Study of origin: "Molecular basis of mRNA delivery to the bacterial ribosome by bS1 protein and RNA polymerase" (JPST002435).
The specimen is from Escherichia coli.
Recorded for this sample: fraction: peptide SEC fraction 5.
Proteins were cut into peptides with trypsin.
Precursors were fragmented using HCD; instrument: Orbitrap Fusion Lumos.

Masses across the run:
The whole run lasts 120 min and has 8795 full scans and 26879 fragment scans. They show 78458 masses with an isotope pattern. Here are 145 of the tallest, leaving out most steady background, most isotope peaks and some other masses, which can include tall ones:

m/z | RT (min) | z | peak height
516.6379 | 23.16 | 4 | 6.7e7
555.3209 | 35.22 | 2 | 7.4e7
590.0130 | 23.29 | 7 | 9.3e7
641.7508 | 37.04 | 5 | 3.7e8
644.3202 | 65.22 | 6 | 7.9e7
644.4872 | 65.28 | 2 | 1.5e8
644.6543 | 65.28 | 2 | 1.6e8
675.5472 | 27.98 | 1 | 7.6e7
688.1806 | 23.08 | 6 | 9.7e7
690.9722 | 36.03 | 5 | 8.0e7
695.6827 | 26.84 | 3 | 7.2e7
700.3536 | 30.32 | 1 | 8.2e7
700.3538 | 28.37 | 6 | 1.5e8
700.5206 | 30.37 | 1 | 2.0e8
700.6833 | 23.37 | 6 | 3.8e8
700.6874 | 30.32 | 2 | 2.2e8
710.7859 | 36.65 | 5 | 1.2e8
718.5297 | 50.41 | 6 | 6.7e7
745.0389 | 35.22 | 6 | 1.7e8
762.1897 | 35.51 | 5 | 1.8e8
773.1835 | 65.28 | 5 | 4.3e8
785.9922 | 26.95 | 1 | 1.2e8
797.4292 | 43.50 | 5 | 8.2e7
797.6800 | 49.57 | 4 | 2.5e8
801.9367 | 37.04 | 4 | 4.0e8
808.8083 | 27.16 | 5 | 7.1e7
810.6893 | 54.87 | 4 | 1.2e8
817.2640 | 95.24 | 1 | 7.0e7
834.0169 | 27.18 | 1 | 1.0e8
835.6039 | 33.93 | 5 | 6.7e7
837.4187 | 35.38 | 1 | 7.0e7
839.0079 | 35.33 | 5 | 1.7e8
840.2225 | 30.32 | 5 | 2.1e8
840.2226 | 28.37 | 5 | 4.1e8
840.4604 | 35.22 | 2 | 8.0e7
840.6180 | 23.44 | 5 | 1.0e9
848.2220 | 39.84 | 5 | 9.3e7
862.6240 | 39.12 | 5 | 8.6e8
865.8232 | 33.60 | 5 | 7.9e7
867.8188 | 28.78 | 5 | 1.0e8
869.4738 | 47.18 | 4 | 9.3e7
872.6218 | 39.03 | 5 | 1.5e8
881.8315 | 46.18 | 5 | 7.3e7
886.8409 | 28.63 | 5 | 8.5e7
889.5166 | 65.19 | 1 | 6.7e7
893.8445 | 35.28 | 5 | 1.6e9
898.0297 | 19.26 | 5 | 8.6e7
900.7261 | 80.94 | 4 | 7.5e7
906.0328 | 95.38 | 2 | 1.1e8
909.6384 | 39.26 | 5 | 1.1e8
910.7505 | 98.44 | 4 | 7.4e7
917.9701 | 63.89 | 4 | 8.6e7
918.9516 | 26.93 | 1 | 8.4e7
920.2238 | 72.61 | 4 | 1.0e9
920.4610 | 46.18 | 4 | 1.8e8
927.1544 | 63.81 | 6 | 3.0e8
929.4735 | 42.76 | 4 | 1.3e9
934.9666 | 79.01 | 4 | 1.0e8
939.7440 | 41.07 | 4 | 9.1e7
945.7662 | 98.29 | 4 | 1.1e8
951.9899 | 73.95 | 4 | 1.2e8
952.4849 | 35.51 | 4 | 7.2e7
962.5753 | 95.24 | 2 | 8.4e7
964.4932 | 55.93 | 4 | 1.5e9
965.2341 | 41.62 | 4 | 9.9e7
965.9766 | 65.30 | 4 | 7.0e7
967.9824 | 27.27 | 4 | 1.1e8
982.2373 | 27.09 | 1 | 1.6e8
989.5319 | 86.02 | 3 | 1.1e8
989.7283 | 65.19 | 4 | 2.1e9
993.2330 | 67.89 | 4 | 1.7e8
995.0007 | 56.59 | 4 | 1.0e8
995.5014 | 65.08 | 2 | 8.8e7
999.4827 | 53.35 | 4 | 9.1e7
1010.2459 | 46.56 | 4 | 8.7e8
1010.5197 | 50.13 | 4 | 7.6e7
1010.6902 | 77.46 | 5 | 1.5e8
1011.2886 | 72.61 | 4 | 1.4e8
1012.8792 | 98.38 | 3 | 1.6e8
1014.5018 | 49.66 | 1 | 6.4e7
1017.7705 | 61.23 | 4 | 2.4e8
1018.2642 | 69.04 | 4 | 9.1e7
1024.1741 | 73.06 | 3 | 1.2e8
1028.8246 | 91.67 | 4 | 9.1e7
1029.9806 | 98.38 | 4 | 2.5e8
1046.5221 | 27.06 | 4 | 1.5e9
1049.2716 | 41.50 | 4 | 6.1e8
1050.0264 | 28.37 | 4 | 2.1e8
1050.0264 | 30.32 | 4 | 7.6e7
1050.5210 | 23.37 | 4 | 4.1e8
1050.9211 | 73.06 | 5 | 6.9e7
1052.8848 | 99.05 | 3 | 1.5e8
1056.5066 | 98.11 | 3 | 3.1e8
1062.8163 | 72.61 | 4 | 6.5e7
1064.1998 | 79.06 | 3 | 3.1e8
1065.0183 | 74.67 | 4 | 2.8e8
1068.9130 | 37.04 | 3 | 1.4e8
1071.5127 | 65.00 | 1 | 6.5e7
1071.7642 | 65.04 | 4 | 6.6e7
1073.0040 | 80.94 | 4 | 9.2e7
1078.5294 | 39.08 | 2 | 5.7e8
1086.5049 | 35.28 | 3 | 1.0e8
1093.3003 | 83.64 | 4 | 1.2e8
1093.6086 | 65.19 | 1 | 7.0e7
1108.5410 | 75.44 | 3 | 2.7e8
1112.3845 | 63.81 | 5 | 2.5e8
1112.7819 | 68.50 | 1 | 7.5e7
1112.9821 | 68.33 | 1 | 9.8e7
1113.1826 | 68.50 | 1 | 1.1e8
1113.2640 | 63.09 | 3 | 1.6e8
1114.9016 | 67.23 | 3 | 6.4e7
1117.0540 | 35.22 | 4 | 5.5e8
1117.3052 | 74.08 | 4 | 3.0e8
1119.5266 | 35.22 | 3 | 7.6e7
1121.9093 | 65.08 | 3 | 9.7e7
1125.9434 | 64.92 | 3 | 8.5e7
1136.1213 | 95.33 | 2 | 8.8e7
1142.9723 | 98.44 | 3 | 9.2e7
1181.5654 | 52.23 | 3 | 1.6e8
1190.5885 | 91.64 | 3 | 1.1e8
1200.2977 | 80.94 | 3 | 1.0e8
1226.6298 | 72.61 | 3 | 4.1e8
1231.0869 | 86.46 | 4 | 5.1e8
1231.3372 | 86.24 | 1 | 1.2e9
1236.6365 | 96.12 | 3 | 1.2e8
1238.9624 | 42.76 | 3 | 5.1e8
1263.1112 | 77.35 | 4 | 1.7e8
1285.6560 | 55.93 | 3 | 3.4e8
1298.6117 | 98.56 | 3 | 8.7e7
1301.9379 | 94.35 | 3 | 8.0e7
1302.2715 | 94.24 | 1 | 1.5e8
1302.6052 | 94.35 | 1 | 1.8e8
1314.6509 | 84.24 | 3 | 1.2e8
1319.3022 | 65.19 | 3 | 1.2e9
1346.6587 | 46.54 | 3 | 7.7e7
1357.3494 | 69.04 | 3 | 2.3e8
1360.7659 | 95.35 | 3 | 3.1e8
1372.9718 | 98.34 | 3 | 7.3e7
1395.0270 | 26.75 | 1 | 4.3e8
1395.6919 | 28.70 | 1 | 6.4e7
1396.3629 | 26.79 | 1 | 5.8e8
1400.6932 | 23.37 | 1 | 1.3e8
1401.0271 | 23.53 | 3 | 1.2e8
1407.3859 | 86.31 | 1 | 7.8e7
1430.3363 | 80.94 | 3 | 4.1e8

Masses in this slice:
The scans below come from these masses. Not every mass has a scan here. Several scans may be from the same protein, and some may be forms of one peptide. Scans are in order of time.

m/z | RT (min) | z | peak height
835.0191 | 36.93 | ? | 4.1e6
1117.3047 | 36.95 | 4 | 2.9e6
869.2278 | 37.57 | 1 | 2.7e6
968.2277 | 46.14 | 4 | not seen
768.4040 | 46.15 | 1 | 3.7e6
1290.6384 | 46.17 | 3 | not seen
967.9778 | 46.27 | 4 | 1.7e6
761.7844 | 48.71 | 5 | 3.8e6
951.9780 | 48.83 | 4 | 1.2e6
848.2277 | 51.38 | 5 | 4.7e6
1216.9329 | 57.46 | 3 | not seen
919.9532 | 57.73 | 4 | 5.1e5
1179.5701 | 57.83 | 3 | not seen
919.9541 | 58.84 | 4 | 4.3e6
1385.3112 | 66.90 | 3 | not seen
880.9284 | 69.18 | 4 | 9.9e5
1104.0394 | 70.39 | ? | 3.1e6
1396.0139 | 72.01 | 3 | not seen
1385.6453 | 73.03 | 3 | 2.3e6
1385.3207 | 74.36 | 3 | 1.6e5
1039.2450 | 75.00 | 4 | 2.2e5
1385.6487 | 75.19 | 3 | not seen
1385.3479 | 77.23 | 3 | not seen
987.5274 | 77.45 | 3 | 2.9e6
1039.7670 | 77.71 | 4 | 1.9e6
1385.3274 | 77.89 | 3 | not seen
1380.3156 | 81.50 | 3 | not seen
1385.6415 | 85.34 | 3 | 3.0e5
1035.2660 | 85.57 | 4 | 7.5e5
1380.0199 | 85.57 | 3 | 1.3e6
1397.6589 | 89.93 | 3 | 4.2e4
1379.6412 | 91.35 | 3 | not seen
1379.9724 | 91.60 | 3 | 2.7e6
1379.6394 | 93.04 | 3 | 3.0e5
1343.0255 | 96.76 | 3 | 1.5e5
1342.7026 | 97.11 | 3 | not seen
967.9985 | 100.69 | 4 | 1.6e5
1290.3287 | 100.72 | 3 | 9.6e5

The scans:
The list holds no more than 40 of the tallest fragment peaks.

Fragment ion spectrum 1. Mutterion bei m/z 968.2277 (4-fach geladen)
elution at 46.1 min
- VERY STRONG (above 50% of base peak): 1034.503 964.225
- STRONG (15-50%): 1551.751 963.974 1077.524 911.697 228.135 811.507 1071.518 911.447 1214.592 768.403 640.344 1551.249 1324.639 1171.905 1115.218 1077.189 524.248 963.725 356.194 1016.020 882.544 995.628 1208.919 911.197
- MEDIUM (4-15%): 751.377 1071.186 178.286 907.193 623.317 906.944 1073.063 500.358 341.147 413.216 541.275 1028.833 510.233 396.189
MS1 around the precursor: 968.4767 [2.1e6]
Identified fragments: y4 (500.358) | y7 (811.507) | y8 (882.544) | y9 (995.628) | y17^2+ (1016.020) | y22^2+ (1324.639) | y26^2+ (1551.249) | y26^3+ (1034.503) | y27^3+ (1077.189) | y30^3+ (1171.905) | y31^3+ (1214.592) | y31^4+ (911.197) | b2 (228.135) | b3 (356.194) | b4 (413.216) | b6 (640.344) | b7 (768.403) | b4-NH3 (396.189) | b5-NH3 (510.233) | b6-NH3 (623.317) | b7-NH3 (751.377) | p-NH3^4+ (963.725) | internal-QPD (341.147) | y31^4+ isotope (911.447) | y31^4+ 2nd isotope (911.697) | p-NH3^4+ isotope (963.974) | p-NH3^4+ 2nd isotope (964.225) | y27^3+ isotope (1077.524) | y26^2+ isotope (1551.751)
Shortlist:
* VQQGNLQPDQIDEEMLNQHVC[Carbamidomethyl]MHELAPVDLVIR isolated at M+1 (prob. 85%)
* another sequence or form (prob. 15%)

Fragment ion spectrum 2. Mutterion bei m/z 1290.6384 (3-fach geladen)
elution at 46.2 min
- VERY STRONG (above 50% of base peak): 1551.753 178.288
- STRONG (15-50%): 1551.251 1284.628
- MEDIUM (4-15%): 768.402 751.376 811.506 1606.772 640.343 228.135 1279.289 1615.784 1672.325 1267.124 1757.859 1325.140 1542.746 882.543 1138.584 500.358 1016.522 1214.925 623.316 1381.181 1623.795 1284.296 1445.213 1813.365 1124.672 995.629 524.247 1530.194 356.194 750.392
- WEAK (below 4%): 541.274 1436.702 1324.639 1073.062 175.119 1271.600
Identified fragments: y1 (175.119) | y4 (500.358) | y7 (811.506) | y8 (882.543) | y9 (995.629) | y10 (1124.672) | y21^2+ (1267.124) | y22^2+ (1324.639) | y23^2+ (1381.181) | y24^2+ (1445.213) | y26^2+ (1551.251) | b2 (228.135) | b3 (356.194) | b6 (640.343) | b7 (768.402) | y24-NH3^2+ (1436.702) | y26-NH3^2+ (1542.746) | y27-NH3^2+ (1606.772) | b6-NH3 (623.316) | b7-H2O (750.392) | b7-NH3 (751.376) | p-H2O^3+ (1284.296) | p-NH3^3+ (1284.628) | y22^2+ isotope (1325.140) | y26^2+ isotope (1551.753)
Shortlist:
* VQQGNLQPDQIDEEMLNQHVC[Carbamidomethyl]MHELAPVDLVIR isolated at M+1 (prob. 75%)
* VQQGNLQPDQ[Deamidated]IDEEMLNQHVC[Carbamidomethyl]MHELAPVDLVIR (prob. 5%)
* VQQGNLQPDQIDEEMLN[Deamidated]QHVC[Carbamidomethyl]MHELAPVDLVIR (prob. 5%)
* another sequence or form (prob. 15%)
The extra dalton could be deamidation or an isotope peak.

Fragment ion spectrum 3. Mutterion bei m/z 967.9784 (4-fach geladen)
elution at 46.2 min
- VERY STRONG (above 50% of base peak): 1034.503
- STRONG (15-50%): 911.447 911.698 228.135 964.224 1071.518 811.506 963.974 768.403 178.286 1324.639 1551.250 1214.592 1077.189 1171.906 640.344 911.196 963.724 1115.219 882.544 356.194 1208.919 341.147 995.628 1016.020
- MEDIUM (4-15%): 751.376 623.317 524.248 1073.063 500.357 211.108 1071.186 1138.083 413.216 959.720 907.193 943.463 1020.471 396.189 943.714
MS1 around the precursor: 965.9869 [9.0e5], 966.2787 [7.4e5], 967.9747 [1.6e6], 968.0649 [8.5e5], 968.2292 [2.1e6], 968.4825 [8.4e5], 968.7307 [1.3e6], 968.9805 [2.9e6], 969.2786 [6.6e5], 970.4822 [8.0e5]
Identified fragments: y4 (500.357) | y7 (811.506) | y8 (882.544) | y9 (995.628) | y17^2+ (1016.020) | y19^2+ (1138.083) | y22^2+ (1324.639) | y26^2+ (1551.250) | y26^3+ (1034.503) | y27^3+ (1077.189) | y30^3+ (1171.906) | y31^3+ (1214.592) | y31^4+ (911.196) | b2 (228.135) | b3 (356.194) | b4 (413.216) | b6 (640.344) | b7 (768.403) | b2-NH3 (211.108) | b4-NH3 (396.189) | b6-NH3 (623.317) | b7-NH3 (751.376) | p-NH3^4+ (963.724) | internal-QPD (341.147) | y31^4+ isotope (911.447) | y31^4+ 2nd isotope (911.698) | p-NH3^4+ isotope (963.974) | p-NH3^4+ 2nd isotope (964.224)
Shortlist:
* VQQGNLQPDQIDEEMLNQHVC[Carbamidomethyl]MHELAPVDLVIR (prob. 90%)

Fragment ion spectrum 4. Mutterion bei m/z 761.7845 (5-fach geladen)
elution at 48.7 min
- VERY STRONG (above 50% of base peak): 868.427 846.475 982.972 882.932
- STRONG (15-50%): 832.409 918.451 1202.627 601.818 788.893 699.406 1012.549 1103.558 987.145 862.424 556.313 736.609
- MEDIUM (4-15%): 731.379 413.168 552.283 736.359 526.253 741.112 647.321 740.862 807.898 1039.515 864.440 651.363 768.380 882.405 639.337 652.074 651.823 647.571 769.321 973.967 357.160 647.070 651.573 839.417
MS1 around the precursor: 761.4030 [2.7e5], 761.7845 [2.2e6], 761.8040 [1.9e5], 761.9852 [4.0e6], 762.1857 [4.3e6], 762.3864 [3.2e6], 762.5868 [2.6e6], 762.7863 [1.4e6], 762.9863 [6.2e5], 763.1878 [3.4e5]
Identified fragments: y12^2+ (651.363) | y13^2+ (731.379) | y14^2+ (788.893) | y15^2+ (832.409) | y16^2+ (882.932) | y17^2+ (918.451) | y18^2+ (982.972) | y19^2+ (1039.515) | y24^3+ (868.427) | y27^3+ (987.145) | b7 (699.406) | b8 (846.475) | b10 (1103.558) | b10^2+ (552.283) | b11 (1202.627) | b11^2+ (601.818) | b15^2+ (807.898) | b16^2+ (864.440) | y18-H2O^2+ (973.967) | internal-PC[Carbamidomethyl]V (357.160) | internal-PAED (413.168) | internal-PAEDL (526.253) | internal-PAEDLI (639.337)
Shortlist:
* KLAEVTGFPC[Carbamidomethyl]VPAEDLIEATSDC[Carbamidomethyl]GAYVMVHGALKR (prob. 90%)

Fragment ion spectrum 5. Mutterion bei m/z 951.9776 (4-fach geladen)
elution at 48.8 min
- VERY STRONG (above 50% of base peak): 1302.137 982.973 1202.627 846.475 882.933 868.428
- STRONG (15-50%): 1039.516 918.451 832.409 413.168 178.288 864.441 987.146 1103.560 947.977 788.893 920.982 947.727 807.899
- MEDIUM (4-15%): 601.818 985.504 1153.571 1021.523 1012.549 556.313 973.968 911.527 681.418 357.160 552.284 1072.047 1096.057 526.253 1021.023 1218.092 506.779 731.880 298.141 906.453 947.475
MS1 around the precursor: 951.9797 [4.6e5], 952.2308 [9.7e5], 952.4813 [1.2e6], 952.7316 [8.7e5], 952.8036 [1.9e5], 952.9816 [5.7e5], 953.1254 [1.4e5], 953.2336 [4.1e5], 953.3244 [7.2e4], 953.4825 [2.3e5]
Same neutral mass as scan 4, at another charge and at about the same time. Shared peaks include that scan's y14^2+, y15^2+, y16^2+, y17^2+, y18^2+, y19^2+, y24^3+ and y27^3+.
Identified fragments: y6 (681.418) | y8 (911.527) | y14^2+ (788.893) | y15^2+ (832.409) | y16^2+ (882.933) | y17^2+ (918.451) | y18^2+ (982.973) | y19^2+ (1039.516) | y20^2+ (1096.057) | y21^2+ (1153.571) | y22^2+ (1218.092) | y24^2+ (1302.137) | y24^3+ (868.428) | y27^3+ (987.146) | b8 (846.475) | b10 (1103.560) | b10^2+ (552.284) | b11 (1202.627) | b11^2+ (601.818) | b15^2+ (807.899) | b16^2+ (864.441) | b17^2+ (920.982) | b18^2+ (985.504) | b19^2+ (1021.023) | y18-H2O^2+ (973.968) | p-H2O^4+ (947.475) | p-NH3^4+ (947.727) | internal-PAE (298.141) | internal-PC[Carbamidomethyl]V (357.160) | internal-PAED (413.168) | internal-PAEDL (526.253) | p-NH3^4+ isotope (947.977) | b19^2+ isotope (1021.523)
Shortlist:
* KLAEVTGFPC[Carbamidomethyl]VPAEDLIEATSDC[Carbamidomethyl]GAYVMVHGALKR (prob. 90%)

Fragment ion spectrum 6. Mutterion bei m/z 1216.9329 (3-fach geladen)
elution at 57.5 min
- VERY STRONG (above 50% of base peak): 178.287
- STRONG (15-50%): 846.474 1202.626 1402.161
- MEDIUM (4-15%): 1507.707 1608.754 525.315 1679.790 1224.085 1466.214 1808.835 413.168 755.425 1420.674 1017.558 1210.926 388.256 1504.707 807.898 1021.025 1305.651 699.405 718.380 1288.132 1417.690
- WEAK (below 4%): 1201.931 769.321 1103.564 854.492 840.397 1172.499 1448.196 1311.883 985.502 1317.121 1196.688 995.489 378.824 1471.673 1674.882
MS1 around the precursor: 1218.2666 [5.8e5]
Compared with scan 5, the neutral mass is about 156.10 Da lighter. Shared peaks include scan 5's b8, b10, b11, b15^2+, b18^2+ and b19^2+. Moved by the same mass, divided by the ion's charge: scan 5's y6 to 525.315 (y5 here), y8 to 755.425 (y7 here), y17^2+ to 840.397 (y16^2+ here), y24^2+ to 1224.085 (y23^2+ here).
Identified fragments: y4 (388.256) | y5 (525.315) | y7 (755.425) | y8 (854.492) | y9 (1017.558) | y12 (1305.651) | y13 (1420.674) | y14 (1507.707) | y15 (1608.754) | y16 (1679.790) | y16^2+ (840.397) | y17 (1808.835) | y23^2+ (1224.085) | y26^2+ (1402.161) | b7 (699.405) | b8 (846.474) | b10 (1103.564) | b11 (1202.626) | b15^2+ (807.898) | b18^2+ (985.502) | b19^2+ (1021.025) | p-H2O^3+ (1210.926) | internal-PAED (413.168)
Shortlist:
* KLAEVTGFPC[Carbamidomethyl]VPAEDLIEATSDC[Carbamidomethyl]GAYVMVHGALK (prob. 90%)

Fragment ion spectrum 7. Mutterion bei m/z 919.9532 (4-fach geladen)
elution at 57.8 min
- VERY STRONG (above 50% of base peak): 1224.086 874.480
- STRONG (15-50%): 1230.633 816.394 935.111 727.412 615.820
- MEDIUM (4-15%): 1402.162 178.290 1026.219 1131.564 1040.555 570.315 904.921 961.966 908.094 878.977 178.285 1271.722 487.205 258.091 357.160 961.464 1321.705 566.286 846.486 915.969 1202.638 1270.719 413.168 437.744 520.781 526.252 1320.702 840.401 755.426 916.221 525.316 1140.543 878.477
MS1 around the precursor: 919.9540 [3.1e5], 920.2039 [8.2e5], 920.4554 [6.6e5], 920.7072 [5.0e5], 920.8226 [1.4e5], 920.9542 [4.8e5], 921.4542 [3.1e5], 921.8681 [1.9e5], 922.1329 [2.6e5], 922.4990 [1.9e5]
Identified fragments: y5 (525.316) | y7 (755.426) | y16^2+ (840.401) | y17^2+ (904.921) | y18^2+ (961.464) | y23^2+ (1224.086) | y23^3+ (816.394) | y26^2+ (1402.162) | y26^3+ (935.111) | b10 (1131.564) | b10^2+ (566.286) | b11 (1230.633) | b11^2+ (615.820) | internal-PC[Carbamidomethyl] (258.091) | internal-PC[Carbamidomethyl]V (357.160) | internal-PAED (413.168) | internal-PAEDL (526.252) | y18^2+ isotope (961.966)
Shortlist:
* KLAEVT[Formyl]GFPC[Carbamidomethyl]VPAEDLIEATSDC[Carbamidomethyl]GAYVMVHGALK (prob. 20%)
* [Formyl]-KLAEVTGFPC[Carbamidomethyl]VPAEDLIEATSDC[Carbamidomethyl]GAYVMVHGALK (prob. 10%)
* K[Formyl]LAEVTGFPC[Carbamidomethyl]VPAEDLIEATSDC[Carbamidomethyl]GAYVMVHGALK (prob. 10%)
* another sequence or form (prob. 60%)
Same sequence; the site is what is uncertain.

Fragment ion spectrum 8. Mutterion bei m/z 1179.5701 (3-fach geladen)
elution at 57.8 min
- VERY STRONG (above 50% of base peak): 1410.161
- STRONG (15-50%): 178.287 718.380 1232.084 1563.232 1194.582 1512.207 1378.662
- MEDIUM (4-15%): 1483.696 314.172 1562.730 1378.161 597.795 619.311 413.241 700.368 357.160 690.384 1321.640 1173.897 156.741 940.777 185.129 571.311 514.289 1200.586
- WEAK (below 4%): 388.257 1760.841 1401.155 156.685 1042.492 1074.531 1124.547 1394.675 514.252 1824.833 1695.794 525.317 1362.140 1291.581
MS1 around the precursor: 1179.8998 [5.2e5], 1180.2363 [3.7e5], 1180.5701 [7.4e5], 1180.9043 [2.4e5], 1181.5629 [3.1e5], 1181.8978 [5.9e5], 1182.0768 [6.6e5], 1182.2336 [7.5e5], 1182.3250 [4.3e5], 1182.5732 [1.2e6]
Identified fragments: y4 (388.257) | y5 (525.317) | y12 (1321.640) | y16 (1695.794) | y17 (1824.833) | y23^2+ (1232.084) | y26^2+ (1410.161) | y27^2+ (1483.696) | y28^2+ (1512.207) | y29^2+ (1562.730) | b2 (185.129) | b3 (314.172) | b4 (413.241) | b5 (514.289) | b6 (571.311) | b7 (718.380) | b10 (1074.531) | y17-CH4SO (1760.841) | y26-CH4SO^2+ (1378.161) | y26-H2O^2+ (1401.155) | b7-H2O (700.368) | a7 (690.384) | p-NH3^3+ (1173.897) | internal-PC[Carbamidomethyl]V (357.160) | y26-CH4SO^2+ isotope (1378.662) | y29^2+ isotope (1563.232)
Shortlist:
* LAEVTGFPC[Carbamidomethyl]VPAEDLIEATSDC[Carbamidomethyl]GAYVM[Oxidation]VHGALK (prob. 90%)

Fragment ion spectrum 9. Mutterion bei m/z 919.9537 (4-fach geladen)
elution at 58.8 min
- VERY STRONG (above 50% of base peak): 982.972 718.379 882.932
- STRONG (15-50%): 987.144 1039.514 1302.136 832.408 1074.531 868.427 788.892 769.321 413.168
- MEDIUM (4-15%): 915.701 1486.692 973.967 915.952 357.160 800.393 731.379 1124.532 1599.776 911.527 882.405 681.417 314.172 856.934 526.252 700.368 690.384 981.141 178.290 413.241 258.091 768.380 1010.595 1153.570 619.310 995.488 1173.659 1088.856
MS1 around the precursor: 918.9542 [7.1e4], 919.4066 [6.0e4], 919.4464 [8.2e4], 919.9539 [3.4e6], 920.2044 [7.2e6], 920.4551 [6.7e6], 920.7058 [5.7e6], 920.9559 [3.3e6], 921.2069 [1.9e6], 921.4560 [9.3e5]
Against scan 5, this peptide measures about 128.10 Da lighter. Recurring here: scan 5's y15^2+, y16^2+, y18^2+, y19^2+, y21^2+, y24^2+, y24^3+ and y27^3+. Moved by the same mass: that scan's b8 to 718.379 (b7 here), b11 to 1074.531 (b10 here).
Identified fragments: y6 (681.417) | y8 (911.527) | y9 (1010.595) | y10 (1173.659) | y13^2+ (731.379) | y14^2+ (788.892) | y15^2+ (832.408) | y16^2+ (882.932) | y18^2+ (982.972) | y19^2+ (1039.514) | y21^2+ (1153.570) | y24^2+ (1302.136) | y24^3+ (868.427) | y27^3+ (987.144) | y30^3+ (1088.856) | b3 (314.172) | b4 (413.241) | b7 (718.379) | b10 (1074.531) | b14 (1486.692) | b15 (1599.776) | y18-H2O^2+ (973.967) | b7-H2O (700.368) | a7 (690.384) | p-NH3^4+ (915.701) | internal-PC[Carbamidomethyl] (258.091) | internal-PC[Carbamidomethyl]V (357.160) | internal-PAED (413.168) | internal-PAEDL (526.252) | p-NH3^4+ isotope (915.952)
Shortlist:
* LAEVTGFPC[Carbamidomethyl]VPAEDLIEATSDC[Carbamidomethyl]GAYVMVHGALKR (prob. 90%)

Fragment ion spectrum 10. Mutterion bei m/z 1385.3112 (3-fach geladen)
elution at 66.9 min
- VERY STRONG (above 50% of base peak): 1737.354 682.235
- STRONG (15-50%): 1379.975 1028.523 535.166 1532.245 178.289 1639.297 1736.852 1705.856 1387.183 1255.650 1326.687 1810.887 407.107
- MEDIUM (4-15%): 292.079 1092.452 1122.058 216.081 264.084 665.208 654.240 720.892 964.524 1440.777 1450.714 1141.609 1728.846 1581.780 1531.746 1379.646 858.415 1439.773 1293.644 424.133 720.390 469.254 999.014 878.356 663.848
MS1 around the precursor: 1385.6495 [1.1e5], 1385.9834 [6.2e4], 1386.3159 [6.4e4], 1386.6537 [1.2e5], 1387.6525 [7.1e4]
Identified fragments: y4 (469.254) | y7 (858.415) | y9 (1028.523) | y10 (1141.609) | y11 (1255.650) | y12 (1326.687) | y12^2+ (663.848) | y13 (1439.773) | y13^2+ (720.390) | y18^2+ (999.014) | y24^2+ (1293.644) | y29^2+ (1531.746) | y33^2+ (1736.852) | b2 (292.079) | b3 (407.107) | b4 (535.166) | b5 (682.235) | b7 (878.356) | b9 (1092.452) | y9-CH4SO (964.524) | b5-NH3 (665.208) | a2 (264.084) | a5 (654.240) | p-NH3^3+ (1379.646) | y13^2+ isotope (720.892) | p-NH3^3+ isotope (1379.975) | y13 isotope (1440.777) | y29^2+ isotope (1532.245)
Shortlist:
* C[Carbamidomethyl]MDQFPVDVYQGGAGTSVNMNTNEVLANIGLELM[Oxidation]GHQK (prob. 90%)

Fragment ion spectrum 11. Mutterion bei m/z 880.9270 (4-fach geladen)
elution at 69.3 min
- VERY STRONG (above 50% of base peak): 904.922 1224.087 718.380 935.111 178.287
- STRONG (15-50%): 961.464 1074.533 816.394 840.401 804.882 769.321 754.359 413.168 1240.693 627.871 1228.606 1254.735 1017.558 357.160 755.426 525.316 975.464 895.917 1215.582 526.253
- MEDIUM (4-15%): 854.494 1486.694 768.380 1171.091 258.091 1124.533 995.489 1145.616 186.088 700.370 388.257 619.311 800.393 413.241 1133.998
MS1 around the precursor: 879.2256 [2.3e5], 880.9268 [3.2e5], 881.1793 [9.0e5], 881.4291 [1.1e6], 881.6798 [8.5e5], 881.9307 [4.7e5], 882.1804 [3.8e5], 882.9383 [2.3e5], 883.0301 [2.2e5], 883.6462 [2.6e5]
Against scan 8, this peptide measures about 16.01 Da lighter. Shared peaks include scan 8's b4, b7, b10, y4 and y5. Shifted by that mass, divided by the ion's charge: that scan's y23^2+ to 1224.087.
Identified fragments: y4 (388.257) | y5 (525.316) | y7 (755.426) | y8 (854.494) | y9 (1017.558) | y11 (1145.616) | y14^2+ (754.359) | y15^2+ (804.882) | y16^2+ (840.401) | y17^2+ (904.922) | y18^2+ (961.464) | y23^2+ (1224.087) | y23^3+ (816.394) | y26^3+ (935.111) | b4 (413.241) | b7 (718.380) | b9 (975.464) | b10 (1074.533) | b14 (1486.694) | y17-H2O^2+ (895.917) | y23-NH3^2+ (1215.582) | b7-H2O (700.370) | internal-PC[Carbamidomethyl] (258.091) | internal-PC[Carbamidomethyl]V (357.160) | internal-PAED (413.168) | internal-PAEDL (526.253)
Shortlist:
* LAEVTGFPC[Carbamidomethyl]VPAEDLIEATSDC[Carbamidomethyl]GAYVMVHGALK (prob. 99%)

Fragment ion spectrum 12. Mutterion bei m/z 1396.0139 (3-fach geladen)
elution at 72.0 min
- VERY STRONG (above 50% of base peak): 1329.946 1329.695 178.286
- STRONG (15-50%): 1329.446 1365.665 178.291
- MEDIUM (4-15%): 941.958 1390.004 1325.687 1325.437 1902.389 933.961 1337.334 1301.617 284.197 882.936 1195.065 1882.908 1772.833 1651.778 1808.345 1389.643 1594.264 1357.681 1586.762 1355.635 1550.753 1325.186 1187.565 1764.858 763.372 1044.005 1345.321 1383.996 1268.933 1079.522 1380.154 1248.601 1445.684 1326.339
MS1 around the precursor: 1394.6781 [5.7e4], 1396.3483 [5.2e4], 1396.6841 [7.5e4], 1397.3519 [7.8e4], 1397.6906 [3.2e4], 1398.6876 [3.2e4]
Identified fragments: y10 (1355.635) | y12^2+ (763.372) | y15 (1882.908) | y15^2+ (941.958) | y17^2+ (1044.005) | y21^2+ (1195.065) | y25^2+ (1380.154) | y26^2+ (1445.684) | y28^2+ (1550.753) | y29^2+ (1594.264) | y30^2+ (1651.778) | y32^2+ (1772.833) | y33^2+ (1808.345) | y35^2+ (1902.389) | y36^3+ (1301.617) | b3 (284.197) | p-H2O^3+ (1390.004)
Shortlist:
* LAVVSTANQDSPLMGEAISGASGFPIM[Oxidation]GLDVW[Dioxidation]EHAYYLK (prob. 35%)
* another sequence or form (prob. 65%)

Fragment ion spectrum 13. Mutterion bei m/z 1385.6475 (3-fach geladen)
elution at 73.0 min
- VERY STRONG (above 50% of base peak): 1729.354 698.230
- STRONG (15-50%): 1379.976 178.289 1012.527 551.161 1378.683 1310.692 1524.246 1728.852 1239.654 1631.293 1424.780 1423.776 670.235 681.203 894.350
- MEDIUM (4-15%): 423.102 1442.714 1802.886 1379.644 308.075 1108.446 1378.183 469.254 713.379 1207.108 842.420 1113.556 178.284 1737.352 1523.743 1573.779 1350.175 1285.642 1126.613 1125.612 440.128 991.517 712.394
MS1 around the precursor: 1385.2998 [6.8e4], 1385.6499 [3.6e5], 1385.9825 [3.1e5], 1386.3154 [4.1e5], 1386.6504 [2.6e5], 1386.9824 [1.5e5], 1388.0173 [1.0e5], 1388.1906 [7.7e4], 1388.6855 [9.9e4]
Identified fragments: y4 (469.254) | y6 (713.379) | y7 (842.420) | y9 (1012.527) | y10 (1125.612) | y11 (1239.654) | y12 (1310.692) | y13 (1423.776) | y13^2+ (712.394) | y20^2+ (1113.556) | y24^2+ (1285.642) | y27^2+ (1378.183) | y28^2+ (1442.714) | y29^2+ (1524.246) | y30^2+ (1573.779) | y31^2+ (1631.293) | y33^2+ (1729.354) | y34^2+ (1802.886) | b2 (308.075) | b3 (423.102) | b4 (551.161) | b5 (698.230) | b7 (894.350) | b9 (1108.446) | b5-NH3 (681.203) | a5 (670.235) | p-H2O^3+ (1379.644) | p-NH3^3+ (1379.976) | y10 isotope (1126.613) | y27^2+ isotope (1378.683) | y13 isotope (1424.780)
Shortlist:
* C[Carbamidomethyl]M[Oxidation]DQFPVDVYQ[Deamidated]GGAGTSVNMNTNEVLANIGLELMGHQK (prob. 50%)
* C[Carbamidomethyl]M[Oxidation]DQFPVDVYQGGAGTSVNMNTN[Deamidated]EVLANIGLELMGHQK (prob. 15%)
* C[Carbamidomethyl]M[Oxidation]DQFPVDVYQGGAGTSVNMN[Deamidated]TNEVLANIGLELMGHQK (prob. 15%)
* C[Carbamidomethyl]M[Oxidation]DQFPVDVYQGGAGTSVN[Deamidated]MNTNEVLANIGLELMGHQK (prob. 5%)
* another sequence or form (prob. 15%)
Same sequence; the site is what is uncertain.

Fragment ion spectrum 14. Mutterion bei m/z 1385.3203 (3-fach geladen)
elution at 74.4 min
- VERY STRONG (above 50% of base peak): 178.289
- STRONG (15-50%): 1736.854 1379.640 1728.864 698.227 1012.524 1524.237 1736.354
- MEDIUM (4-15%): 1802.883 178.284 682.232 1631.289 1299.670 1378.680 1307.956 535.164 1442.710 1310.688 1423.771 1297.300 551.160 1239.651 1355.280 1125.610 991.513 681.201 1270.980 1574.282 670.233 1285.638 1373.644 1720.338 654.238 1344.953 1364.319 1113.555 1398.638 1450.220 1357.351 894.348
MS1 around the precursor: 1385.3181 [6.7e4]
Identified fragments: y9 (1012.524) | y10 (1125.610) | y11 (1239.651) | y12 (1310.688) | y13 (1423.771) | y20^2+ (1113.555) | y24^2+ (1285.638) | b4 (551.160) | b5 (698.227) | b7 (894.348) | y33-NH3^2+ (1720.338) | b5-NH3 (681.201) | a5 (670.233) | p-NH3^3+ (1379.640)
Shortlist:
* C[Carbamidomethyl]M[Oxidation]DQFPVDVYQGGAGTSVNMNTNEVLANIGLELMGHQK (prob. 90%)

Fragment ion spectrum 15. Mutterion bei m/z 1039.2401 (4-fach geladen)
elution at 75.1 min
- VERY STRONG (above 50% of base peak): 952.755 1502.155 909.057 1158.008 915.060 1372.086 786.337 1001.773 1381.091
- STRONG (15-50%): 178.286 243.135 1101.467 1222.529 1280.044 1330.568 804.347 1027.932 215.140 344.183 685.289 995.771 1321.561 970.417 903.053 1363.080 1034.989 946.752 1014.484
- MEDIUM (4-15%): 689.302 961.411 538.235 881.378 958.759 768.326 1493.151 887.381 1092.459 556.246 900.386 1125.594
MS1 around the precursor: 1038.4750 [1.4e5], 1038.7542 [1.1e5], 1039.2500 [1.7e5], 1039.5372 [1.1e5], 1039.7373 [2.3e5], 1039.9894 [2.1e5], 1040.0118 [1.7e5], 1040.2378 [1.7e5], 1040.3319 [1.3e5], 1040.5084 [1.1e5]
Identified fragments: y10 (1125.594) | b9 (1092.459) | p-NH3^4+ (1034.989)
Shortlist:
* C[Carbamidomethyl]MDQFPVDVYQGGAGTSVNM[Oxidation]NTNEVLANIGLELMGHQK (prob. 35%)
* C[Carbamidomethyl]MDQFPVDVYQGGAGTSVNMNTNEVLANIGLELM[Oxidation]GHQK (prob. 10%)
* C[Carbamidomethyl]M[Oxidation]DQFPVDVYQGGAGTSVNMNTNEVLANIGLELMGHQK (prob. 10%)
* another sequence or form (prob. 45%)
Same sequence; the site is what is uncertain.

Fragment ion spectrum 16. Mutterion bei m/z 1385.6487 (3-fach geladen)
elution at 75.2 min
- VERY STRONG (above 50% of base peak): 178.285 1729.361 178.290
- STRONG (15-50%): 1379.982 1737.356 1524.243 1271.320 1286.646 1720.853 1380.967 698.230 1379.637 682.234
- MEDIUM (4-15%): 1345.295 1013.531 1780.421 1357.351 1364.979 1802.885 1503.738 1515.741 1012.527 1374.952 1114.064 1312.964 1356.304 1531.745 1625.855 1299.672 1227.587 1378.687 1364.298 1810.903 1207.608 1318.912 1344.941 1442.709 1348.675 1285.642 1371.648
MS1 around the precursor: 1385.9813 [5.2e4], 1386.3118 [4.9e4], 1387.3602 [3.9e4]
Identified fragments: y9 (1012.527) | y20^2+ (1114.064) | y27^2+ (1378.687) | y28^2+ (1442.709) | y29^2+ (1524.243) | y33^2+ (1729.361) | y34^2+ (1802.885) | b5 (698.230) | y29-NH3^2+ (1515.741) | y33-NH3^2+ (1720.853) | p-H2O^3+ (1379.637) | p-NH3^3+ (1379.982) | y9 isotope (1013.531)
Shortlist:
* C[Carbamidomethyl]M[Oxidation]DQFPVDVYQGGAGTSVNMNTN[Deamidated]EVLANIGLELMGHQK (prob. 15%)
* C[Carbamidomethyl]M[Oxidation]DQFPVDVYQGGAGTSVNMN[Deamidated]TNEVLANIGLELMGHQK (prob. 15%)
* C[Carbamidomethyl]M[Oxidation]DQFPVDVYQGGAGTSVN[Deamidated]MNTNEVLANIGLELMGHQK (prob. 15%)
* C[Carbamidomethyl]M[Oxidation]DQFPVDVYQGGAGTSVNMNTNEVLAN[Deamidated]IGLELMGHQK (prob. 10%)
* another sequence or form (prob. 45%)
Same sequence; the site is what is uncertain.

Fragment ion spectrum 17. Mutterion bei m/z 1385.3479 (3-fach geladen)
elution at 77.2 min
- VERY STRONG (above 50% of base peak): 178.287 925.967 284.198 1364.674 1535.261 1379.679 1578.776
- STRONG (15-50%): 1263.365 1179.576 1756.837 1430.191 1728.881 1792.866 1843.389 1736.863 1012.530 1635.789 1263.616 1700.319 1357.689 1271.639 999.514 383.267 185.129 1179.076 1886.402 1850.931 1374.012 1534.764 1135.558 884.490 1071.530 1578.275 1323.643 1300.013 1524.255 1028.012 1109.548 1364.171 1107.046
Identified fragments: y8 (1109.548) | y10 (1323.643) | y15 (1850.931) | y15^2+ (925.967) | y17^2+ (1028.012) | y18^2+ (1071.530) | y19^2+ (1107.046) | y20^2+ (1135.558) | y21^2+ (1179.076) | y25^2+ (1364.171) | y28^2+ (1534.764) | y29^2+ (1578.275) | y30^2+ (1635.789) | y32^2+ (1756.837) | y35^2+ (1886.402) | b2 (185.129) | b3 (284.198) | b4 (383.267) | b9 (884.490) | b10 (999.514) | p-NH3^3+ (1379.679) | y21^2+ isotope (1179.576) | y28^2+ isotope (1535.261) | y29^2+ isotope (1578.776)
Shortlist:
* LAVVSTANQDSPLMGEAISGASGFPIM[Oxidation]GLDVWEHAYYLK (prob. 90%)

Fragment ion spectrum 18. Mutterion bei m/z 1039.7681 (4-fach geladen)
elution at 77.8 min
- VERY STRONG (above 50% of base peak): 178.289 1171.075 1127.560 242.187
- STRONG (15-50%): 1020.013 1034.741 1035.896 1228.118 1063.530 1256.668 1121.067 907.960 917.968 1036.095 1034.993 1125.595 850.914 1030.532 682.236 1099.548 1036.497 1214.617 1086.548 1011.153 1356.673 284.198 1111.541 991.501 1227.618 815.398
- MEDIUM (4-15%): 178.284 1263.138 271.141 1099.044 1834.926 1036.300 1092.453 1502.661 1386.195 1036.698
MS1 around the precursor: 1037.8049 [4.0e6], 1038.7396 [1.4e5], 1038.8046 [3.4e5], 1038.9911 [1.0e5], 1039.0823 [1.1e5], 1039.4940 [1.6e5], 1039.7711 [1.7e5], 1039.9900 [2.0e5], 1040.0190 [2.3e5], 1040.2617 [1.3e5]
Identified fragments: y15 (1834.926) | y15^2+ (917.968) | y16^2+ (991.501) | y17^2+ (1020.013) | y18^2+ (1063.530) | y19^2+ (1099.044) | y20^2+ (1127.560) | y21^2+ (1171.075) | y22^2+ (1227.618) | y23^2+ (1263.138) | b3 (284.198) | b11 (1086.548) | y2-H2O (242.187) | y19^2+ isotope (1099.548) | y22^2+ isotope (1228.118)
Shortlist:
* LAVVSTANQDSPLM[Oxidation]GEAISGASGFPIMGLDVWEHAYYLK isolated at M+2 (prob. 85%)
* another sequence or form (prob. 15%)

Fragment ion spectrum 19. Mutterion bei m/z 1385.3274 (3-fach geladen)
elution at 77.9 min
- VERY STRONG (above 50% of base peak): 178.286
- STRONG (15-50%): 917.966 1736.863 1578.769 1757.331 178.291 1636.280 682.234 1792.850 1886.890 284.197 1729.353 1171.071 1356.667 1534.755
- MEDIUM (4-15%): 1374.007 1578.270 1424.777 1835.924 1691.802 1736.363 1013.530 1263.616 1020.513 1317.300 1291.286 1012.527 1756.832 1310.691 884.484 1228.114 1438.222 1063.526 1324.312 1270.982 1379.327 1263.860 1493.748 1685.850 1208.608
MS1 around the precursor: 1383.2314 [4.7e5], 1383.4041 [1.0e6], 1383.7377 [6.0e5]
Identified fragments: y9 (1012.527) | y12 (1310.691) | y33^2+ (1736.863) | b5 (682.234) | y9 isotope (1013.530)
Shortlist:
* C[Carbamidomethyl]MDQFPVDVYQGGAGTSVNM[Oxidation]NTNEVLANIGLELMGHQK (prob. 60%)
* another sequence or form (prob. 40%)
Likely interfering peptide: LAVVSTANQDSPLMGEAISGASGFPIM[Oxidation]GLDVWEHAYYLK (3+), giving b3 (284.197) | b9 (884.484) | y9 (1208.608) | y12 (1493.748)

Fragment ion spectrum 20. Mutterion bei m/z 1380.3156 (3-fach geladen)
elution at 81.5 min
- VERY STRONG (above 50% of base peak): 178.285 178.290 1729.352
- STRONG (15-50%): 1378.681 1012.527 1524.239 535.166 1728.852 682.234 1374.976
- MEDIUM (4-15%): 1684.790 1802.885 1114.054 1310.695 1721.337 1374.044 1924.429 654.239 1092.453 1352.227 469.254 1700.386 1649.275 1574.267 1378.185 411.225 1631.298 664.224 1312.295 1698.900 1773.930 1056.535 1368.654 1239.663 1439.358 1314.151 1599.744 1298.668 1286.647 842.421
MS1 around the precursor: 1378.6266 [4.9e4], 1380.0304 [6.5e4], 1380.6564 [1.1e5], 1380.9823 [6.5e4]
Compared with scan 10, the neutral mass is about 14.99 Da lighter. The peaks in common include that scan's b4, b5, b9 and y4. Moved by the same mass, divided by the ion's charge: that scan's y29^2+ to 1524.239, y33^2+ to 1729.352.
Identified fragments: y4 (469.254) | y7 (842.421) | y9 (1012.527) | y11 (1239.663) | y12 (1310.695) | y19^2+ (1056.535) | y20^2+ (1114.054) | y27^2+ (1378.681) | y29^2+ (1524.239) | y31^2+ (1631.298) | y33^2+ (1729.352) | y34^2+ (1802.885) | y36^2+ (1924.429) | b4 (535.166) | b5 (682.234) | b9 (1092.453) | b5-H2O (664.224) | a5 (654.239) | internal-PVDV (411.225)
Shortlist:
* C[Carbamidomethyl]MDQFPVDVYQGGAGTSVN[Deamidated]MNTNEVLANIGLELMGHQK (prob. 60%)
* C[Carbamidomethyl]MDQFPVDVYQGGAGTSVNMNTN[Deamidated]EVLANIGLELMGHQK (prob. 10%)
* C[Carbamidomethyl]MDQFPVDVYQGGAGTSVNMN[Deamidated]TNEVLANIGLELMGHQK (prob. 10%)
* another sequence or form (prob. 20%)
Same sequence; the site is what is uncertain.

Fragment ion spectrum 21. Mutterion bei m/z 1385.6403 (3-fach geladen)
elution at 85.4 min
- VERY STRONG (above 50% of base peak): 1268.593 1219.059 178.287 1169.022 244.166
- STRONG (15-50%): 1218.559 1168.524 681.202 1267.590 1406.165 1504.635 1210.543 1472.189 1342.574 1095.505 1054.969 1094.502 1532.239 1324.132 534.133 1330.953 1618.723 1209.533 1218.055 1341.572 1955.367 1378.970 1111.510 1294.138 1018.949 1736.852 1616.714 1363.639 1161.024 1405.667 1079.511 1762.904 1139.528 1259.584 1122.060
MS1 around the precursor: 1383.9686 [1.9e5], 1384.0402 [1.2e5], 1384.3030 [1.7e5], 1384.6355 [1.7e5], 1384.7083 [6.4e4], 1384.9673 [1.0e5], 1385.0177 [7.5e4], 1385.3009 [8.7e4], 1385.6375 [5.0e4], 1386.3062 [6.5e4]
Identified fragments: y20^2+ (1122.060) | y24^2+ (1294.138) | y29^2+ (1532.239)
Shortlist:
* C[Carbamidomethyl]MDQFPVDVYQGGAGTSVNMN[Deamidated]TNEVLANIGLELM[Oxidation]GHQK (prob. 10%)
* C[Carbamidomethyl]M[Oxidation]DQFPVDVYQGGAGTSVNMN[Deamidated]TNEVLANIGLELMGHQK (prob. 10%)
* C[Carbamidomethyl]MDQFPVDVYQGGAGTSVNM[Oxidation]NTN[Deamidated]EVLANIGLELMGHQK (prob. 5%)
* C[Carbamidomethyl]MDQFPVDVYQGGAGTSVNM[Oxidation]NTNEVLAN[Deamidated]IGLELMGHQK (prob. 5%)
* another sequence or form (prob. 70%)
Same sequence; the site is what is uncertain.

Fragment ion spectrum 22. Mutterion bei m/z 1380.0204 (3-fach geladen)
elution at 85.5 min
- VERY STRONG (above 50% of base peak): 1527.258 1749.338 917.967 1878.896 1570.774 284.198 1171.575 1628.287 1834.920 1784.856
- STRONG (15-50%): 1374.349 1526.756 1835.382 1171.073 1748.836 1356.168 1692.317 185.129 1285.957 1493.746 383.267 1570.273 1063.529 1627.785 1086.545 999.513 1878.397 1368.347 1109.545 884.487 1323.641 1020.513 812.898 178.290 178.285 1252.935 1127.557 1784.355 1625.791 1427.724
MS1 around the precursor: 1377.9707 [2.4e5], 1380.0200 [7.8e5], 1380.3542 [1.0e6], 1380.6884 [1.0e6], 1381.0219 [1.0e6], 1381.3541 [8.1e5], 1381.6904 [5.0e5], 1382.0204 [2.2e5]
Against scan 17, this peptide measures about 15.98 Da lighter. Recurring here: that scan's b2, b3, b4, b9, b10, y8 and y10. Moved by the same mass, divided by the ion's charge: scan 17's y15 to 1834.920, y15^2+ to 917.967, y18^2+ to 1063.529, y20^2+ to 1127.557, y21^2+ to 1171.073.
Identified fragments: y8 (1109.545) | y10 (1323.641) | y12 (1493.746) | y13^2+ (812.898) | y15 (1834.920) | y15^2+ (917.967) | y18^2+ (1063.529) | y20^2+ (1127.557) | y21^2+ (1171.073) | y25^2+ (1356.168) | y28^2+ (1526.756) | y29^2+ (1570.273) | y30^2+ (1627.785) | y32^2+ (1748.836) | y33^2+ (1784.355) | y35^2+ (1878.397) | b2 (185.129) | b3 (284.198) | b4 (383.267) | b9 (884.487) | b10 (999.513) | b11 (1086.545) | b14 (1427.724) | p-NH3^3+ (1374.349) | y21^2+ isotope (1171.575) | y28^2+ isotope (1527.258) | y29^2+ isotope (1570.774) | y30^2+ isotope (1628.287) | y32^2+ isotope (1749.338) | y33^2+ isotope (1784.856) | y35^2+ isotope (1878.896)
Shortlist:
* LAVVSTANQDSPLMGEAISGASGFPIMGLDVWEHAYYLK (prob. 90%)

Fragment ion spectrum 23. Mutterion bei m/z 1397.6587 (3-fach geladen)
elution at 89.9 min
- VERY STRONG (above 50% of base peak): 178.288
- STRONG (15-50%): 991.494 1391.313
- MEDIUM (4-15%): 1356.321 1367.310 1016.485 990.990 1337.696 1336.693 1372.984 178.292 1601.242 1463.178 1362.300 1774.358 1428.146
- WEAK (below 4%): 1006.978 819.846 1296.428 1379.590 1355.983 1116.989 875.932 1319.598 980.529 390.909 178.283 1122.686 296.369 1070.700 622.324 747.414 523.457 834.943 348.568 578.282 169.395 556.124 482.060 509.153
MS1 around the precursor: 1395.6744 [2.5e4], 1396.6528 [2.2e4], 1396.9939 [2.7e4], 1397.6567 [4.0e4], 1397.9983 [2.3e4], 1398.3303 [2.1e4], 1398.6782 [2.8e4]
Identified fragments: none
Shortlist: no reliable match

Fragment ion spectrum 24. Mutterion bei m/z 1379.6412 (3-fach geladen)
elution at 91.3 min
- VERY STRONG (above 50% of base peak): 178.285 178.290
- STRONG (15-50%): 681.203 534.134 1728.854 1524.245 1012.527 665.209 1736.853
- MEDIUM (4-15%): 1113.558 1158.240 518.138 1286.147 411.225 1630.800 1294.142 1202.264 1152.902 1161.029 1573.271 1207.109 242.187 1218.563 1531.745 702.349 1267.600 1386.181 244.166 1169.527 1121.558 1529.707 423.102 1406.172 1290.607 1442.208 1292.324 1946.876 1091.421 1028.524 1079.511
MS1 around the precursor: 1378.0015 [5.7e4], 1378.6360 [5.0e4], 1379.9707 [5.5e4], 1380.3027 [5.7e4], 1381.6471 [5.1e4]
Identified fragments: y9 (1012.527) | y20^2+ (1113.558) | y28^2+ (1442.208) | y30^2+ (1573.271) | y31^2+ (1630.800) | y33^2+ (1728.854) | b3 (423.102) | b4 (534.134) | b5 (681.203) | b9 (1091.421) | internal-PVDV (411.225) | internal-PVDVYQ (702.349)
Shortlist:
* C[Carbamidomethyl]M[Oxidation]DQ[Ammonia-loss]FPVDVYQGGAGTSVNMNTNEVLANIGLELMGHQK (prob. 40%)
* another sequence or form (prob. 60%)

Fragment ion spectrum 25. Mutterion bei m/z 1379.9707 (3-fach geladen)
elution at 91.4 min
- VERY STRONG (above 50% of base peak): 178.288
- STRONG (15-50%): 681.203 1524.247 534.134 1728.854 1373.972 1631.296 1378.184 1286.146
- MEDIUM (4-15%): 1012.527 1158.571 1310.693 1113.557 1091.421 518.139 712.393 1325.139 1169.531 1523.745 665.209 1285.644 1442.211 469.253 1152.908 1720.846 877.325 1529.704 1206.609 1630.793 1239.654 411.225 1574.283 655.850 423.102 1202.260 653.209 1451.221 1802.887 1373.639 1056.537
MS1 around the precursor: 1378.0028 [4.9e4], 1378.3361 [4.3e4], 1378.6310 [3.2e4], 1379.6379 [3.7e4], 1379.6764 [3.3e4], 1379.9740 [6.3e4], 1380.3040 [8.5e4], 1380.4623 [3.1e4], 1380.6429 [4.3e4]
Relative to scan 10, this peptide measures about 16.02 Da lighter. The peaks in common include scan 10's y4. Moved by the same mass, divided by the ion's charge: that scan's y11 to 1239.654, y12 to 1310.693, y12^2+ to 655.850, y13^2+ to 712.393, y24^2+ to 1285.644.
Identified fragments: y4 (469.253) | y9 (1012.527) | y11 (1239.654) | y12 (1310.693) | y12^2+ (655.850) | y13^2+ (712.393) | y19^2+ (1056.537) | y20^2+ (1113.557) | y22^2+ (1206.609) | y24^2+ (1285.644) | y27^2+ (1378.184) | y28^2+ (1442.211) | y29^2+ (1523.745) | y31^2+ (1630.793) | y33^2+ (1728.854) | b4-NH3 (518.139) | b5-NH3 (665.209) | p-H2O^3+ (1373.972) | internal-PVDV (411.225) | y24^2+ isotope (1286.146) | y31^2+ isotope (1631.296)
Shortlist:
* C[Carbamidomethyl]MDQFPVDVYQGGAGTSVNMNTNEVLANIGLELMGHQK (prob. 90%)

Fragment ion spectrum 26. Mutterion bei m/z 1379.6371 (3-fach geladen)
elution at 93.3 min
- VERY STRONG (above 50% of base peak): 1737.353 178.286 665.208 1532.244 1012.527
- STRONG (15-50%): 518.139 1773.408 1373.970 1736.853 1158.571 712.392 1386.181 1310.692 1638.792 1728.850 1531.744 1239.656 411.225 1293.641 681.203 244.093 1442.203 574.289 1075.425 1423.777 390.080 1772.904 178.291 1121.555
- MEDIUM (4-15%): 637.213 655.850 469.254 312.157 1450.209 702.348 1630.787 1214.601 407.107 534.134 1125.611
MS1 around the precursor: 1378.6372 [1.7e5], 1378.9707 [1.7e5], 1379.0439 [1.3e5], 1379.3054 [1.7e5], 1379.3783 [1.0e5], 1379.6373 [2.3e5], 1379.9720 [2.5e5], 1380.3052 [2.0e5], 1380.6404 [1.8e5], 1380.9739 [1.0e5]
Identified fragments: y4 (469.254) | y9 (1012.527) | y10 (1125.611) | y11 (1239.656) | y12 (1310.692) | y12^2+ (655.850) | y13 (1423.777) | y13^2+ (712.392) | y20^2+ (1121.555) | y22^2+ (1214.601) | y24^2+ (1293.641) | y27^2+ (1386.181) | y28^2+ (1450.209) | y29^2+ (1531.744) | y31^2+ (1638.792) | y33^2+ (1736.853) | b3 (390.080) | b4 (518.139) | b5 (665.208) | b9 (1075.425) | a5 (637.213) | p-NH3^3+ (1373.970) | internal-DQ (244.093) | internal-PVD (312.157) | internal-PVDV (411.225) | internal-PVDVY (574.289) | internal-PVDVYQ (702.348) | y29^2+ isotope (1532.244) | y33^2+ isotope (1737.353)
Shortlist:
* C[Pyro-carbamidomethyl]MDQFPVDVYQGGAGTSVNM[Oxidation]NTNEVLANIGLELMGHQK (prob. 40%)
* another sequence or form (prob. 60%)

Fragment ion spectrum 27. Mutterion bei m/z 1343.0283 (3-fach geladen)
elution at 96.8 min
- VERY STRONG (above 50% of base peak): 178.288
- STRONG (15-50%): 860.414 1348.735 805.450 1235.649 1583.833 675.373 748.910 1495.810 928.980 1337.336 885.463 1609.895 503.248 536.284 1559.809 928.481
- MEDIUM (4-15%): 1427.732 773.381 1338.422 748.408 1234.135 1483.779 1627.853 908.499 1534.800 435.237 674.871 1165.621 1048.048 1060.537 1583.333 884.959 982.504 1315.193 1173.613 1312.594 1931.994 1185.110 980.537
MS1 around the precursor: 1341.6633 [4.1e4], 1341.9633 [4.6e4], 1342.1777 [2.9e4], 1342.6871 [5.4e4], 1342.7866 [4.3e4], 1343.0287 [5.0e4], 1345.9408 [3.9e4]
Identified fragments: y4 (503.248) | y8 (773.381) | y9 (860.414) | y11 (1060.537) | y12 (1173.613) | b8 (908.499) | b12 (1235.649) | b13 (1348.735) | b13^2+ (674.871) | b14 (1495.810) | b14^2+ (748.408) | b16^2+ (884.959) | b17^2+ (928.481) | b20^2+ (1048.048) | b23^2+ (1234.135) | b30^2+ (1583.333) | b13^2+ isotope (675.373) | b14^2+ isotope (748.910) | b16^2+ isotope (885.463) | b17^2+ isotope (928.980) | b30^2+ isotope (1583.833)
Shortlist:
* RLGQPQDIANAALFLC[Carbamidomethyl]SPAASWVSGQILTVSGGGVQELN isolated at M+2 (prob. 80%)
* RLGQPQDIANAALFLC[Carbamidomethyl]SPAASWVSGQ[Deamidated]ILTVSGGGVQELN isolated at M+1 (prob. 10%)
The extra dalton could be deamidation or an isotope peak.

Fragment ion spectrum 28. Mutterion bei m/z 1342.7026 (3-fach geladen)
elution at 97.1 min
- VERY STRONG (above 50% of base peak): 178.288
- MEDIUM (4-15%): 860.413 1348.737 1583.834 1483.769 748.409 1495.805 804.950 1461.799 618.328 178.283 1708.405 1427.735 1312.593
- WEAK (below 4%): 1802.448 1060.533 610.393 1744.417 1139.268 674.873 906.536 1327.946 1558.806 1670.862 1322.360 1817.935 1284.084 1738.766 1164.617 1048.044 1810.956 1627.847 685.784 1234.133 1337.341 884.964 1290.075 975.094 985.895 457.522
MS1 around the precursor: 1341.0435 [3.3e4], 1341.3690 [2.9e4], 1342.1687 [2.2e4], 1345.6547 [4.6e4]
Identified fragments: y9 (860.413) | y11 (1060.533) | y16 (1558.806) | b11 (1164.617) | b12^2+ (618.328) | b13 (1348.737) | b13^2+ (674.873) | b14 (1495.805) | b14^2+ (748.409) | b15^2+ (804.950) | b16^2+ (884.964) | b20^2+ (1048.044) | b23^2+ (1234.133)
Shortlist:
* RLGQPQDIANAALFLC[Carbamidomethyl]SPAASWVSGQILTVSGGGVQELN isolated at M+1 (prob. 85%)
* another sequence or form (prob. 15%)

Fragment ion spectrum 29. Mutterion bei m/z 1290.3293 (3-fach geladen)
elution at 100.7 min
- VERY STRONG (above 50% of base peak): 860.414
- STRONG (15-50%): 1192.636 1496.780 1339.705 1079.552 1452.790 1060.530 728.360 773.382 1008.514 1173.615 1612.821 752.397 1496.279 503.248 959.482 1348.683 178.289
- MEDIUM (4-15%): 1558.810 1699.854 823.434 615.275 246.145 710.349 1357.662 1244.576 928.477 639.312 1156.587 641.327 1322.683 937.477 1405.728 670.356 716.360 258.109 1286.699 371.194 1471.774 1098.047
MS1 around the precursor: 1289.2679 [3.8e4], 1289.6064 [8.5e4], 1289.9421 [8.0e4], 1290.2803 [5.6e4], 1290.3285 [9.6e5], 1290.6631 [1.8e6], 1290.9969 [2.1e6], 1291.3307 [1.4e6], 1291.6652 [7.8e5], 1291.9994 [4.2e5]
Identified fragments: y2 (246.145) | y4 (503.248) | y7 (716.360) | y8 (773.382) | y9 (860.414) | y10 (959.482) | y11 (1060.530) | y12 (1173.615) | y13 (1286.699) | y15 (1471.774) | y16 (1558.810) | b6 (639.312) | b7 (752.397) | b8 (823.434) | b9 (937.477) | b10 (1008.514) | b11 (1079.552) | b12 (1192.636) | b13 (1339.705) | b14 (1452.790) | b15 (1612.821) | b16 (1699.854) | y6-H2O (641.327) | y12-NH3 (1156.587) | b13-NH3 (1322.683) | internal-QE (258.109) | internal-QEL (371.194)
Shortlist:
* LGQPQDIANAALFLC[Carbamidomethyl]SPAASWVSGQILTVSGGGVQELN (prob. 99%)

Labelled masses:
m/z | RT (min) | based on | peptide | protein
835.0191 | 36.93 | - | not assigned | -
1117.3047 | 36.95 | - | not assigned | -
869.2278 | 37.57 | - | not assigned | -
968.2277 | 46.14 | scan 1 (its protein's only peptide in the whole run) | VQQGNLQPDQIDEEMLNQHVC[Carbamidomethyl]MHELAPVDLVIR isolated at M+1 | uppS (rests on one peptide)
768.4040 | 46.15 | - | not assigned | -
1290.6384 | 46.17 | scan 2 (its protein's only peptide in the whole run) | VQQGNLQPDQIDEEMLNQHVC[Carbamidomethyl]MHELAPVDLVIR isolated at M+1 (uncertain) | uppS (rests on one peptide)
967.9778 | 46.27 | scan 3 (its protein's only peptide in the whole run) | VQQGNLQPDQIDEEMLNQHVC[Carbamidomethyl]MHELAPVDLVIR | uppS (rests on one peptide)
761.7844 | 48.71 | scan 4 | KLAEVTGFPC[Carbamidomethyl]VPAEDLIEATSDC[Carbamidomethyl]GAYVMVHGALKR | aspA
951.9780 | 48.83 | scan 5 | KLAEVTGFPC[Carbamidomethyl]VPAEDLIEATSDC[Carbamidomethyl]GAYVMVHGALKR | aspA
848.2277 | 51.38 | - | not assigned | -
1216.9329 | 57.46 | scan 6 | KLAEVTGFPC[Carbamidomethyl]VPAEDLIEATSDC[Carbamidomethyl]GAYVMVHGALK | aspA
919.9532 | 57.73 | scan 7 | KLAEVT[Formyl]GFPC[Carbamidomethyl]VPAEDLIEATSDC[Carbamidomethyl]GAYVMVHGALK (only a guess) | aspA, if the peptide is right
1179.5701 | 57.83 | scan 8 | LAEVTGFPC[Carbamidomethyl]VPAEDLIEATSDC[Carbamidomethyl]GAYVM[Oxidation]VHGALK | aspA
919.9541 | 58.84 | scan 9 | LAEVTGFPC[Carbamidomethyl]VPAEDLIEATSDC[Carbamidomethyl]GAYVMVHGALKR | aspA
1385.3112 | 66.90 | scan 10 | C[Carbamidomethyl]MDQFPVDVYQGGAGTSVNMNTNEVLANIGLELM[Oxidation]GHQK | aspA
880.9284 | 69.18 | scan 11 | LAEVTGFPC[Carbamidomethyl]VPAEDLIEATSDC[Carbamidomethyl]GAYVMVHGALK | aspA
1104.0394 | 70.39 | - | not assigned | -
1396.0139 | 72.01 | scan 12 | LAVVSTANQDSPLMGEAISGASGFPIM[Oxidation]GLDVW[Dioxidation]EHAYYLK (only a guess) | sodA, if the peptide is right
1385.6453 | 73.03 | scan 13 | C[Carbamidomethyl]M[Oxidation]DQFPVDVYQ[Deamidated]GGAGTSVNMNTNEVLANIGLELMGHQK (site uncertain) | aspA
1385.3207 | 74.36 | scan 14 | C[Carbamidomethyl]M[Oxidation]DQFPVDVYQGGAGTSVNMNTNEVLANIGLELMGHQK | aspA
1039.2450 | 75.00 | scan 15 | C[Carbamidomethyl]MDQFPVDVYQGGAGTSVNM[Oxidation]NTNEVLANIGLELMGHQK (only a guess) | aspA, if the peptide is right
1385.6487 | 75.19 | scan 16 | C[Carbamidomethyl]M[Oxidation]DQFPVDVYQGGAGTSVNMNTN[Deamidated]EVLANIGLELMGHQK (only a guess) | aspA, if the peptide is right
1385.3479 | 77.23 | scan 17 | LAVVSTANQDSPLMGEAISGASGFPIM[Oxidation]GLDVWEHAYYLK | sodA
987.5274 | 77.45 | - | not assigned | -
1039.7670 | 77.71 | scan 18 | LAVVSTANQDSPLM[Oxidation]GEAISGASGFPIMGLDVWEHAYYLK isolated at M+2 | sodA
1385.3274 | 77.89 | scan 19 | C[Carbamidomethyl]MDQFPVDVYQGGAGTSVNM[Oxidation]NTNEVLANIGLELMGHQK (uncertain) | aspA, if the peptide is right
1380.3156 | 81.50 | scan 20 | C[Carbamidomethyl]MDQFPVDVYQGGAGTSVN[Deamidated]MNTNEVLANIGLELMGHQK (site uncertain) | aspA
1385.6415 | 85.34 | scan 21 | C[Carbamidomethyl]MDQFPVDVYQGGAGTSVNMN[Deamidated]TNEVLANIGLELM[Oxidation]GHQK (only a guess) | aspA, if the peptide is right
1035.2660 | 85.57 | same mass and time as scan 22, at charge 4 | LAVVSTANQDSPLMGEAISGASGFPIMGLDVWEHAYYLK | sodA
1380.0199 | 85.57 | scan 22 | LAVVSTANQDSPLMGEAISGASGFPIMGLDVWEHAYYLK | sodA
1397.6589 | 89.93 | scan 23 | not assigned | -
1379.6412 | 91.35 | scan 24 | C[Carbamidomethyl]M[Oxidation]DQ[Ammonia-loss]FPVDVYQGGAGTSVNMNTNEVLANIGLELMGHQK (only a guess) | aspA, if the peptide is right
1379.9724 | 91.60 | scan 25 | C[Carbamidomethyl]MDQFPVDVYQGGAGTSVNMNTNEVLANIGLELMGHQK | aspA
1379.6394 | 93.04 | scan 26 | C[Pyro-carbamidomethyl]MDQFPVDVYQGGAGTSVNM[Oxidation]NTNEVLANIGLELMGHQK (only a guess) | aspA, if the peptide is right
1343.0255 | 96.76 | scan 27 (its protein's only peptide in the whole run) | RLGQPQDIANAALFLC[Carbamidomethyl]SPAASWVSGQILTVSGGGVQELN isolated at M+2 (uncertain) | hdhA (rests on one peptide)
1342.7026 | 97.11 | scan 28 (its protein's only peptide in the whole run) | RLGQPQDIANAALFLC[Carbamidomethyl]SPAASWVSGQILTVSGGGVQELN isolated at M+1 | hdhA (rests on one peptide)
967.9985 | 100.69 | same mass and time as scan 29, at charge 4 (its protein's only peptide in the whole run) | LGQPQDIANAALFLC[Carbamidomethyl]SPAASWVSGQILTVSGGGVQELN | hdhA (rests on one peptide)
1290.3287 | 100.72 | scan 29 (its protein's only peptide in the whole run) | LGQPQDIANAALFLC[Carbamidomethyl]SPAASWVSGQILTVSGGGVQELN | hdhA (rests on one peptide)

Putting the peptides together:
- Scans 4, 5, 6, 8, 9, 10, 11, 13, 14, 20 and 25: 5 peptides of Aspartate ammonia-lyase (aspA, Q8XDS0). These scans cover residues 89-126 and 252-286 of its 478 residues. Scans 7, 15, 16, 19, 21, 24 and 26 may belong here too.
- Scans 27, 28 and 29: 2 peptides of 7alpha-hydroxysteroid dehydrogenase (hdhA, P0AET9). These scans cover residues 217-255 of its 255 residues.